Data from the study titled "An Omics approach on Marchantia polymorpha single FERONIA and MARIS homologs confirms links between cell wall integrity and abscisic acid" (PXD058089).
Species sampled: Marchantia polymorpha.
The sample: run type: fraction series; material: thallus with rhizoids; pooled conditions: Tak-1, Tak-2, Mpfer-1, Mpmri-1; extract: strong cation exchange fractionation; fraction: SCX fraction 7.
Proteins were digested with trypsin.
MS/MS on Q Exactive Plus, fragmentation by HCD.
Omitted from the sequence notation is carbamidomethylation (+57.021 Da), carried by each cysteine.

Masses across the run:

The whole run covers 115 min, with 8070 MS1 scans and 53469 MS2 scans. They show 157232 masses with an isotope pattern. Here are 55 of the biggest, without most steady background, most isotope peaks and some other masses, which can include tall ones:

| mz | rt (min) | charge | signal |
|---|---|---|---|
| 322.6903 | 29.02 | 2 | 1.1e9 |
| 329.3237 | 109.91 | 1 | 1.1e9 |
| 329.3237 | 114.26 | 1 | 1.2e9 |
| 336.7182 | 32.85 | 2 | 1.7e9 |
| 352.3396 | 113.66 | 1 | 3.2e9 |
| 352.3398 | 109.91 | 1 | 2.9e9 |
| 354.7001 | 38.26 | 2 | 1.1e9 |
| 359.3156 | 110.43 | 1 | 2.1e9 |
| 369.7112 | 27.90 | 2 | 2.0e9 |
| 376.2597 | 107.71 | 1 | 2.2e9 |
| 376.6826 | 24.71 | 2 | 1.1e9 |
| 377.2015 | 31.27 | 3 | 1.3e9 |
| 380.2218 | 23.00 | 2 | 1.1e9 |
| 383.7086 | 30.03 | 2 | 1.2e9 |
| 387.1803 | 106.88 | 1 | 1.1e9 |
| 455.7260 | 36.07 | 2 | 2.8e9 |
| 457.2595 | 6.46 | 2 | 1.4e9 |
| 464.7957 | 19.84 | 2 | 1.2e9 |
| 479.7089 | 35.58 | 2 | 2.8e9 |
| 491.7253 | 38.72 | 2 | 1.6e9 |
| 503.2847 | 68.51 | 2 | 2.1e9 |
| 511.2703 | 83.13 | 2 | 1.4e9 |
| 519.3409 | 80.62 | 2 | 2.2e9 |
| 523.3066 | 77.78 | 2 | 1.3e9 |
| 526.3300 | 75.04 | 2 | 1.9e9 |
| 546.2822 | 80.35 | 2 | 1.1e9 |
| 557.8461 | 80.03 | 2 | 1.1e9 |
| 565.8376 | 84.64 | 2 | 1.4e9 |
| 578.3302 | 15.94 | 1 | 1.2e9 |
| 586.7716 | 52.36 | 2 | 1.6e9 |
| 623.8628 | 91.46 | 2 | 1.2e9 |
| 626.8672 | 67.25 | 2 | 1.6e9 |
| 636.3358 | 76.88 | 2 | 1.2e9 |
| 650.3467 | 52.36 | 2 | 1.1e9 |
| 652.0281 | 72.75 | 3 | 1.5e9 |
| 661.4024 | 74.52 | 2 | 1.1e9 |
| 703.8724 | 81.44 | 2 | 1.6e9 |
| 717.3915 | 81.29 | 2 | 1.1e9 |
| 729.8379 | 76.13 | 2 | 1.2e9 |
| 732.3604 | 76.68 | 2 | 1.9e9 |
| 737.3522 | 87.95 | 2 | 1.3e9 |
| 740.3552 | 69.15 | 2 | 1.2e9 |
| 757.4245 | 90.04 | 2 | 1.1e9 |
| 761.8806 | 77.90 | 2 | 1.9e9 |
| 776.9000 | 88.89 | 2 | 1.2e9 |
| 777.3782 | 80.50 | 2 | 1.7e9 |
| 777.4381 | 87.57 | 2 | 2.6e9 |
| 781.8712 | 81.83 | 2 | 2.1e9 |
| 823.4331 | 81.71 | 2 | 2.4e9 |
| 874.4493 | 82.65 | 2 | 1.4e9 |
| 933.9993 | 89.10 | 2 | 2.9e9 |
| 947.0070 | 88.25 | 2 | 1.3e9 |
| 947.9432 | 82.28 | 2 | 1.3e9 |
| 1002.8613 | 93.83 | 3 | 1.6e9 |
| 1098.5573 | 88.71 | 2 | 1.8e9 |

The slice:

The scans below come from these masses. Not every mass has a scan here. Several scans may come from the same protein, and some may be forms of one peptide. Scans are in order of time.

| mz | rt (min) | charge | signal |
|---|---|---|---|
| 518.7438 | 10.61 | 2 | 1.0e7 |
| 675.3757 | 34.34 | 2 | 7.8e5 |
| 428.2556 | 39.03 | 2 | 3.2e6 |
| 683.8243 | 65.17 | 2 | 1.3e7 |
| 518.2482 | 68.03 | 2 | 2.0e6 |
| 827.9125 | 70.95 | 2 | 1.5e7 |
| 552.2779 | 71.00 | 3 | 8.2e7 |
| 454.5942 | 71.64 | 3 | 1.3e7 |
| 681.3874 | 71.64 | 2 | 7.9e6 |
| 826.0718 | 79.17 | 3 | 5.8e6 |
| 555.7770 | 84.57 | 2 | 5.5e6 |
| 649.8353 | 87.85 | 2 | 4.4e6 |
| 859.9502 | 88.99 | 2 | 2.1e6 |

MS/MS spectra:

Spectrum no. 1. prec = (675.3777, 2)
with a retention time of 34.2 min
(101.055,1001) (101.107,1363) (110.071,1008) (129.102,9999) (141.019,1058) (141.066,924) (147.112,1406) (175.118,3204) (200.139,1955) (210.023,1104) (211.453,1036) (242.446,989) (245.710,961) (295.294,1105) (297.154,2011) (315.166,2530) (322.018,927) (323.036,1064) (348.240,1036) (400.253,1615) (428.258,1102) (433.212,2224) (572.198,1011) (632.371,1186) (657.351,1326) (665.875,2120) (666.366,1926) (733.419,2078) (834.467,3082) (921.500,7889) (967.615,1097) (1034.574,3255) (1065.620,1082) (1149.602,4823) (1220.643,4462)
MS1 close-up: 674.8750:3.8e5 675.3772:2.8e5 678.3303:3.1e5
Call: KADLSTTTTGVVR at M+1
Conf.: firm
Also possible: nothing close
From: DM2 domain-containing protein (AXG93_3241s1070, A0A176W7R5)
Assignments: 101.107 -> a1 | 175.118 -> y1 | 200.139 -> b2 | 297.154 -> b3-H2O | 315.166 -> b3 | 632.371 -> y6 | 665.875 -> parent-H2O^2 | 666.366 -> parent-NH3^2 | 733.419 -> y7 | 834.467 -> y8 | 921.500 -> y9 | 1034.574 -> y10 | 1149.602 -> y11 | 1220.643 -> y12

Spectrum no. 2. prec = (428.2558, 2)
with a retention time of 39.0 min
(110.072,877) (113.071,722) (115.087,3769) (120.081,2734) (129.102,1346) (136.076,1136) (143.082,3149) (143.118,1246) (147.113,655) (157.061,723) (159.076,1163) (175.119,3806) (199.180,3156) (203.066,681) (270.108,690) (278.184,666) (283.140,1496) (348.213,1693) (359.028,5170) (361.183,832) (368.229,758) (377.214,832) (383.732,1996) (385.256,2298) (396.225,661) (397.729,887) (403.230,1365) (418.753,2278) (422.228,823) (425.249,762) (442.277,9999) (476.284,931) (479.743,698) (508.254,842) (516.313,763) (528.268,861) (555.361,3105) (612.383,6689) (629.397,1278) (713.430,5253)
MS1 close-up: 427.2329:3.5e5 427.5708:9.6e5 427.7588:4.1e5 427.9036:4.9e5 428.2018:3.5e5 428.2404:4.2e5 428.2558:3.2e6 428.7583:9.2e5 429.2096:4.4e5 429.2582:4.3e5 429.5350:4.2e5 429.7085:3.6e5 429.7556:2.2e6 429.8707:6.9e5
Call: AATGLGPIR
Conf.: firm
Also possible: nothing close
From: F-box domain-containing protein (Mp_4g02880, A0AAF6B5N8)
Assignments: 115.087 -> a2 | 143.082 -> b2 | 159.076 -> internal-TG | 175.119 -> y1 | 278.184 -> y5^2 | 283.140 -> b4-H2O | 348.213 -> y7-H2O^2 | 368.229 -> y3-NH3 | 383.732 -> y8-H2O^2 | 385.256 -> y3 | 396.225 -> b5-H2O | 425.249 -> y4-NH3 | 442.277 -> y4 | 555.361 -> y5 | 612.383 -> y6 | 713.430 -> y7

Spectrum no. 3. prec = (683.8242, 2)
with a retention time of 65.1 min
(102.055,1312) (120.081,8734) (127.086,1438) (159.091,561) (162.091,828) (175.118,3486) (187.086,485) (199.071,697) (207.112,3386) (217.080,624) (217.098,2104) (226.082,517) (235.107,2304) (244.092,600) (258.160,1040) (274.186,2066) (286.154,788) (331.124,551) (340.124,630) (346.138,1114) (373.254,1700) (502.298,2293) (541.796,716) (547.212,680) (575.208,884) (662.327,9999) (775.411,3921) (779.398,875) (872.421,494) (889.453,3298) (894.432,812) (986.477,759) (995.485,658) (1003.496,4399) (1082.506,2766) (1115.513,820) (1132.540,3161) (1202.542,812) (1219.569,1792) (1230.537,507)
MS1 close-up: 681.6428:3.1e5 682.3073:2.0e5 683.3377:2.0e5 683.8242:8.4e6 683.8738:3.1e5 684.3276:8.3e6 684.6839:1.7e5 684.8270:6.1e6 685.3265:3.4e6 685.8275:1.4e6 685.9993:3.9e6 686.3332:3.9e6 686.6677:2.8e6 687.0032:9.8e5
Call: FSENNLCEVVR
Conf.: firm
Also possible: nothing close
From: phenylalanine--tRNA ligase (AXG93_4102s1080, A0A176VW54)
Assignments: 102.055 -> E immonium | 120.081 -> F immonium | 175.118 -> y1 | 199.071 -> internal-SE-H2O | 207.112 -> a2 | 217.080 -> internal-SE | 217.098 -> b2-H2O | 226.082 -> internal-EN-H2O | 235.107 -> b2 | 244.092 -> internal-EN | 274.186 -> y2 | 331.124 -> internal-SEN | 346.138 -> b3-H2O | 373.254 -> y3 | 502.298 -> y4 | 575.208 -> b5-NH3 | 662.327 -> y5 | 775.411 -> y6 | 872.421 -> y7-NH3 | 889.453 -> y7 | 986.477 -> y8-NH3 | 1003.496 -> y8 | 1115.513 -> y9-NH3 | 1132.540 -> y9 | 1202.542 -> y10-NH3 | 1219.569 -> y10

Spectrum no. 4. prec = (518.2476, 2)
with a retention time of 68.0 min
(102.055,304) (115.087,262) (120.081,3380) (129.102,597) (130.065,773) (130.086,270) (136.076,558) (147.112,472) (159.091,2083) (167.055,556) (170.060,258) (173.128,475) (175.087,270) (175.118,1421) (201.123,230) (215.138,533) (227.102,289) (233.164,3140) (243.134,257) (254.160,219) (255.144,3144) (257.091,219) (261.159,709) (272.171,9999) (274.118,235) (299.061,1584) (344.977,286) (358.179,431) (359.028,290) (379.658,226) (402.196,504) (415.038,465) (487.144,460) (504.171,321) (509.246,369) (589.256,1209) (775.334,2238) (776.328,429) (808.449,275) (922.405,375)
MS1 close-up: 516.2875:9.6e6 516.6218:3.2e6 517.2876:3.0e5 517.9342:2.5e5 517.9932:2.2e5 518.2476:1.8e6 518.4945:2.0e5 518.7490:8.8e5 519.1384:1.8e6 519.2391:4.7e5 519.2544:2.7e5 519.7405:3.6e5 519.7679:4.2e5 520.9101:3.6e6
Call: LFWSDDPR
Conf.: firm
Also possible: nothing close
From: phenylalanine--tRNA ligase (AXG93_4102s1080, A0A176VW54)
Assignments: 120.081 -> F immonium | 159.091 -> W immonium | 175.118 -> y1 | 233.164 -> a2 | 254.160 -> y2-H2O | 255.144 -> y2-NH3 | 261.159 -> b2 | 272.171 -> y2 | 274.118 -> internal-WS | 379.658 -> y6-NH3^2 | 504.171 -> internal-WSDD | 509.246 -> parent-H2O^2 | 589.256 -> y5 | 775.334 -> y6 | 922.405 -> y7

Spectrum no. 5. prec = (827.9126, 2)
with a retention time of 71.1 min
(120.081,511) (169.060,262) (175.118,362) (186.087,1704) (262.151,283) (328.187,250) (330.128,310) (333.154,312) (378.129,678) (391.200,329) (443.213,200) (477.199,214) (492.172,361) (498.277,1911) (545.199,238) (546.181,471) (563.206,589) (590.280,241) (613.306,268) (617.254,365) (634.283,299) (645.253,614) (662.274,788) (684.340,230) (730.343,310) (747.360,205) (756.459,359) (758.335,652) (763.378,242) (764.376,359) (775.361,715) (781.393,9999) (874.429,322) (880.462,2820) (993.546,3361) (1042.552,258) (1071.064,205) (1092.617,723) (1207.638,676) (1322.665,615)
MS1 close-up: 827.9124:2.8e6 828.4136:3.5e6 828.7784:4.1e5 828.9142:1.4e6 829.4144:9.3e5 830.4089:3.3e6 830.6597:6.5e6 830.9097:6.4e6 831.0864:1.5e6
Call: ANFDDVLVPADHVSR
Conf.: firm
Also possible: nothing close
From: phenylalanine--tRNA ligase (AXG93_4102s1080, A0A176VW54)
Assignments: 120.081 -> F immonium | 169.060 -> b2-NH3 | 175.118 -> y1 | 186.087 -> b2 | 262.151 -> y2 | 328.187 -> internal-DVL | 330.128 -> internal-DDV | 333.154 -> b3 | 378.129 -> internal-FDD | 391.200 -> y7^2 | 443.213 -> internal-DDVL | 477.199 -> internal-FDDV | 492.172 -> internal-NFDD | 498.277 -> y4 | 545.199 -> b5-H2O | 546.181 -> b5-NH3 | 563.206 -> b5 | 613.306 -> y5 | 634.283 -> a6 | 645.253 -> b6-NH3 | 662.274 -> b6 | 684.340 -> y6 | 747.360 -> a7 | 758.335 -> b7-NH3 | 763.378 -> y7-H2O | 775.361 -> b7 | 781.393 -> y7 | 874.429 -> b8 | 880.462 -> y8 | 993.546 -> y9 | 1092.617 -> y10 | 1207.638 -> y11 | 1322.665 -> y12

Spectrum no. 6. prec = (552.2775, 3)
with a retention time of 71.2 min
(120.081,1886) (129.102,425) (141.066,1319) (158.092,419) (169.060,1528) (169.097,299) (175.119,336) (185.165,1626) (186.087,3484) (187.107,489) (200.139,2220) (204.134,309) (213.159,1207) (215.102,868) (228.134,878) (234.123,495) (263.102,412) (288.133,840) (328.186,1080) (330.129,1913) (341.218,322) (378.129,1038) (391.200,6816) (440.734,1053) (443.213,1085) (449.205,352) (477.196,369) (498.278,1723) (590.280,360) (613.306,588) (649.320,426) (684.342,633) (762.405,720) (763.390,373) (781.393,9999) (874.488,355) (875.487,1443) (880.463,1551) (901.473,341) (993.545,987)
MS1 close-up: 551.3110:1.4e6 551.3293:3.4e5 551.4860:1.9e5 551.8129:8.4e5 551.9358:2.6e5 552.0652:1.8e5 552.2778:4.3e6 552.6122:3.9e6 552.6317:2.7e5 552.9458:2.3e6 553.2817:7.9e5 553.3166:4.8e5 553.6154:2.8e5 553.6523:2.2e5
Same neutral mass as scan 5, in a different charge state and at about the same time. Recurring here: scan 5's y1, y4, y5, y6, y7, y7^2, y8 and y9.
Call: ANFDDVLVPADHVSR
Conf.: firm
Also possible: nothing close
From: phenylalanine--tRNA ligase (AXG93_4102s1080, A0A176VW54)
Assignments: 120.081 -> F immonium | 158.092 -> a2 | 169.060 -> b2-NH3 | 169.097 -> internal-PA | 175.119 -> y1 | 185.165 -> internal-VL-CO | 186.087 -> b2 | 187.107 -> internal-VS | 213.159 -> internal-VL | 215.102 -> internal-DV | 263.102 -> internal-FD | 328.186 -> internal-DVL | 330.129 -> internal-DDV | 378.129 -> internal-FDD | 391.200 -> y7^2 | 440.734 -> y8^2 | 443.213 -> internal-DDVL | 477.196 -> internal-FDDV | 498.278 -> y4 | 613.306 -> y5 | 684.342 -> y6 | 763.390 -> y7-H2O | 781.393 -> y7 | 880.463 -> y8 | 993.545 -> y9

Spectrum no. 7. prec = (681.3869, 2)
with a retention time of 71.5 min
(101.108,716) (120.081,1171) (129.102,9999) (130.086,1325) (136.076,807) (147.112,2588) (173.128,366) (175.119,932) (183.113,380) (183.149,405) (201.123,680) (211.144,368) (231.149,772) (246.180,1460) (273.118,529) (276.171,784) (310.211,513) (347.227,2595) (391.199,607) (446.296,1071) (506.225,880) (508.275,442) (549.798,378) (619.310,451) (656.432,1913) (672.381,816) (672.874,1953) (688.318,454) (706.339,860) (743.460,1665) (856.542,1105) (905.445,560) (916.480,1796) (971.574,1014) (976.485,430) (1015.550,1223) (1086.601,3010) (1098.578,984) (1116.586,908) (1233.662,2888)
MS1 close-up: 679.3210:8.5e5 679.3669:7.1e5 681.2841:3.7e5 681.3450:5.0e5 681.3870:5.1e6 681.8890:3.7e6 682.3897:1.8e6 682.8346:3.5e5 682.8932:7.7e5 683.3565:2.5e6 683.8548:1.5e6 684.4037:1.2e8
Call: KFDDLSPIVTVK
Conf.: firm
Also possible: nothing close
From: phenylalanine--tRNA ligase (AXG93_4102s1080, A0A176VW54)
Assignments: 101.108 -> a1 | 120.081 -> F immonium | 129.102 -> y1-H2O | 130.086 -> y1-NH3 | 147.112 -> y1 | 173.128 -> internal-LS-CO | 183.113 -> internal-LS-H2O | 183.149 -> internal-PI-CO | 201.123 -> internal-LS | 211.144 -> internal-PI | 246.180 -> y2 | 276.171 -> b2 | 310.211 -> internal-PIV | 347.227 -> y3 | 391.199 -> b3 | 446.296 -> y4 | 506.225 -> b4 | 508.275 -> b9^2 | 549.798 -> b10-H2O^2 | 619.310 -> b5 | 656.432 -> y6 | 672.381 -> parent-H2O^2 | 672.874 -> parent-NH3^2 | 688.318 -> b6-H2O | 706.339 -> b6 | 743.460 -> y7 | 856.542 -> y8 | 916.480 -> b8 | 971.574 -> y9 | 1015.550 -> b9 | 1086.601 -> y10 | 1098.578 -> b10-H2O | 1116.586 -> b10 | 1233.662 -> y11

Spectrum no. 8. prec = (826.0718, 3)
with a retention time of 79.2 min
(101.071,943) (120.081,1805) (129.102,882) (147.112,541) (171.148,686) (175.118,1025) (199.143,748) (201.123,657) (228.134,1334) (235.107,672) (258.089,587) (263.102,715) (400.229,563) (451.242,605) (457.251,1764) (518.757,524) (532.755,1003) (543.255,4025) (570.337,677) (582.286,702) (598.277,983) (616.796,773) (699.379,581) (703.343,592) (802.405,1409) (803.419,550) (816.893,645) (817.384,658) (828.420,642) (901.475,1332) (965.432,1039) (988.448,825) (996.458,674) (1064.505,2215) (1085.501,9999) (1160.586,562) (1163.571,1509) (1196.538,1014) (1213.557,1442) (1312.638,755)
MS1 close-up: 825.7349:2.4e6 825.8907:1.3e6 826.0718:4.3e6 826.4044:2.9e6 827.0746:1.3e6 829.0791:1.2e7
Call: FDPSKGEGFVVVQPCEEIGPQR at M+1
Conf.: firm
Also possible: nothing close
From: Altered inheritance of mitochondria protein 24, mitochondrial (Mp_7g15440, A0AAF6BZW3)
Assignments: 101.071 -> Q immonium | 120.081 -> F immonium | 171.148 -> internal-VV-CO | 175.118 -> y1 | 199.143 -> internal-VV | 228.134 -> internal-VQ | 235.107 -> a2 | 258.089 -> internal-PC | 263.102 -> b2 | 400.229 -> y3 | 457.251 -> y4 | 532.755 -> b10^2 | 543.255 -> y9^2 | 570.337 -> y5 | 582.286 -> b11^2 | 598.277 -> y10-H2O^2 | 699.379 -> y6 | 828.420 -> y7 | 965.432 -> b9 | 988.448 -> y8 | 1064.505 -> b10 | 1085.501 -> y9 | 1163.571 -> b11 | 1196.538 -> y10-NH3 | 1213.557 -> y10 | 1312.638 -> y11

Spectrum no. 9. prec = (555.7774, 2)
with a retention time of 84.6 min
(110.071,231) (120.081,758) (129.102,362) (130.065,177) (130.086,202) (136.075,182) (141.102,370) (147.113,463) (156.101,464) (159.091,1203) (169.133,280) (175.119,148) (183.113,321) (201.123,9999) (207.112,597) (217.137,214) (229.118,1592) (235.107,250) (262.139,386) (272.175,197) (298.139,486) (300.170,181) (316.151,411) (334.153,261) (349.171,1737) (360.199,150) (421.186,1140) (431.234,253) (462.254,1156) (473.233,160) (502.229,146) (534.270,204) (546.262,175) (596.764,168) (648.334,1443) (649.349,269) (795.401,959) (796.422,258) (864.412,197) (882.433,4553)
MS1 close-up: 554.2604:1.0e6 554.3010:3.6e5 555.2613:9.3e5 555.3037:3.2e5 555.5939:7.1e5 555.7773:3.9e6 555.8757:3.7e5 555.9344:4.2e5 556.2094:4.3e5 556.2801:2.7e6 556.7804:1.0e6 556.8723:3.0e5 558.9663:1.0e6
Call: DISFWISDK
Conf.: firm
Also possible: nothing close
From: phenylalanine--tRNA ligase (AXG93_4102s1080, A0A176VW54)
Assignments: 120.081 -> F immonium | 129.102 -> y1-H2O | 130.086 -> y1-NH3 | 147.113 -> y1 | 159.091 -> W immonium | 201.123 -> a2 | 207.112 -> internal-SF-CO | 229.118 -> b2 | 235.107 -> internal-SF | 262.139 -> y2 | 272.175 -> internal-WI-CO | 298.139 -> b3-H2O | 300.170 -> internal-WI | 316.151 -> b3 | 334.153 -> internal-FW | 349.171 -> y3 | 421.186 -> internal-SFW | 462.254 -> y4 | 502.229 -> internal-WISD | 534.270 -> internal-ISFW | 648.334 -> y5 | 795.401 -> y6 | 882.433 -> y7

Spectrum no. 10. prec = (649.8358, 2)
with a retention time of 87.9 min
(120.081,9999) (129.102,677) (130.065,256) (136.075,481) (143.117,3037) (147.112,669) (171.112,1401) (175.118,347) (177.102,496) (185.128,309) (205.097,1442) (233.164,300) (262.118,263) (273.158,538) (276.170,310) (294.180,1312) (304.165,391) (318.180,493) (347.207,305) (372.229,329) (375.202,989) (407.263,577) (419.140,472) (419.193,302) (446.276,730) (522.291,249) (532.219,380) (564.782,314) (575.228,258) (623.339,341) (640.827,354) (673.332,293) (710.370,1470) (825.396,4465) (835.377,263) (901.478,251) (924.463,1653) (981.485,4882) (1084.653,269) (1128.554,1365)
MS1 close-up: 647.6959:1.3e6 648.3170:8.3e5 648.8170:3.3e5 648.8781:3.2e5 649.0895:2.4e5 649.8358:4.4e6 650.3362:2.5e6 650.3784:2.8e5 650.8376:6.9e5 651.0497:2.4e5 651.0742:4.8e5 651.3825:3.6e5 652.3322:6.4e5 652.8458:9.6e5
Call: GLFGVDSTDIFK
Conf.: firm
Also possible: nothing close
From: DM2 domain-containing protein (AXG93_3241s1070, A0A176W7R5)
Assignments: 120.081 -> F immonium | 129.102 -> y1-H2O | 143.117 -> a2 | 147.112 -> y1 | 171.112 -> b2 | 177.102 -> internal-FG-CO | 205.097 -> internal-FG | 276.170 -> y2-H2O | 294.180 -> y2 | 304.165 -> internal-FGV | 318.180 -> b3 | 347.207 -> a4 | 375.202 -> b4 | 407.263 -> y3 | 419.140 -> internal-DSTD | 419.193 -> internal-FGVD | 522.291 -> y4 | 564.782 -> y10^2 | 623.339 -> y5 | 640.827 -> parent-H2O^2 | 710.370 -> y6 | 825.396 -> y7 | 924.463 -> y8 | 981.485 -> y9 | 1128.554 -> y10

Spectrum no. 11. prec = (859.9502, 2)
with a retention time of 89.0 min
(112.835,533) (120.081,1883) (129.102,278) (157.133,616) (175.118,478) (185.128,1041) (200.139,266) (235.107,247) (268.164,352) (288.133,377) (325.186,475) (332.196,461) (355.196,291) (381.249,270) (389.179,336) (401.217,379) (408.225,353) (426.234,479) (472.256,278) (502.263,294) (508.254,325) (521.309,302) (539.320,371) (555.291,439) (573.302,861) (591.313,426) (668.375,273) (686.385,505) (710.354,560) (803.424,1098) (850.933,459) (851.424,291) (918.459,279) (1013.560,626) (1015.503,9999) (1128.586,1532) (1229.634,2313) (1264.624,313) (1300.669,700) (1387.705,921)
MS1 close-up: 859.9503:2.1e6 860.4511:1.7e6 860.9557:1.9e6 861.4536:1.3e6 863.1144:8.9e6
Call: ALFSATLPDSVEELAR
Conf.: firm
Also possible: nothing close
From: RNA helicase (AXG93_40s1050, A0A176WBM6)
Assignments: 120.081 -> F immonium | 157.133 -> a2 | 175.118 -> y1 | 185.128 -> b2 | 235.107 -> internal-FS | 332.196 -> b3 | 401.217 -> b4-H2O | 472.256 -> b5-H2O | 508.254 -> y9^2 | 573.302 -> b6-H2O | 591.313 -> b6 | 686.385 -> b7-H2O | 803.424 -> y7 | 1015.503 -> y9 | 1128.586 -> y10 | 1229.634 -> y11 | 1300.669 -> y12 | 1387.705 -> y13

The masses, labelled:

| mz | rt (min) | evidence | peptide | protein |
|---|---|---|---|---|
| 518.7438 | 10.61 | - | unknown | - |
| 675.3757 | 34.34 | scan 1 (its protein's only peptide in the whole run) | KADLSTTTTGVVR at M+1 | DM2 domain-containing protein (A0A176W7R5) (rests on one peptide) |
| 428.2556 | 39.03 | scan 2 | AATGLGPIR | F-box domain-containing protein (A0AAF6B5N8) |
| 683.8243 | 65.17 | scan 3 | FSENNLCEVVR | phenylalanine--tRNA ligase (A0A176VW54) |
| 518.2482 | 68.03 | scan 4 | LFWSDDPR | phenylalanine--tRNA ligase (A0A176VW54) |
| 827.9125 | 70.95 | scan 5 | ANFDDVLVPADHVSR | phenylalanine--tRNA ligase (A0A176VW54) |
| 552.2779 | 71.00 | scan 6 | ANFDDVLVPADHVSR | phenylalanine--tRNA ligase (A0A176VW54) |
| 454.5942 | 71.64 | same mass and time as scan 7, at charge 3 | KFDDLSPIVTVK | phenylalanine--tRNA ligase (A0A176VW54) |
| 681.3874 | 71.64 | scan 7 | KFDDLSPIVTVK | phenylalanine--tRNA ligase (A0A176VW54) |
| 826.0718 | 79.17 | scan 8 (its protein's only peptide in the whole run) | FDPSKGEGFVVVQPCEEIGPQR at M+1 | Altered inheritance of mitochondria protein 24, mitochondrial (A0AAF6BZW3) (rests on one peptide) |
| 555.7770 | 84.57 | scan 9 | DISFWISDK | phenylalanine--tRNA ligase (A0A176VW54) |
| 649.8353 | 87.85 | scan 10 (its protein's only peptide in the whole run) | GLFGVDSTDIFK | DM2 domain-containing protein (A0A176W7R5) (rests on one peptide) |
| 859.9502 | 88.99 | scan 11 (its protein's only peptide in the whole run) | ALFSATLPDSVEELAR | RNA helicase (A0A176WBM6) (rests on one peptide) |

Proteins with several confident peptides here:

- Scans 1 and 10: 2 peptides of DM2 domain-containing protein (AXG93_3241s1070, A0A176W7R5). These scans cover residues 17-29 and 202-213 of its 350 residues.
- Scans 3, 4, 5, 6, 7 and 9: 5 peptides of phenylalanine--tRNA ligase (AXG93_4102s1080, A0A176VW54). These scans cover residues 148-174, 343-350 and 375-394 of its 504 residues.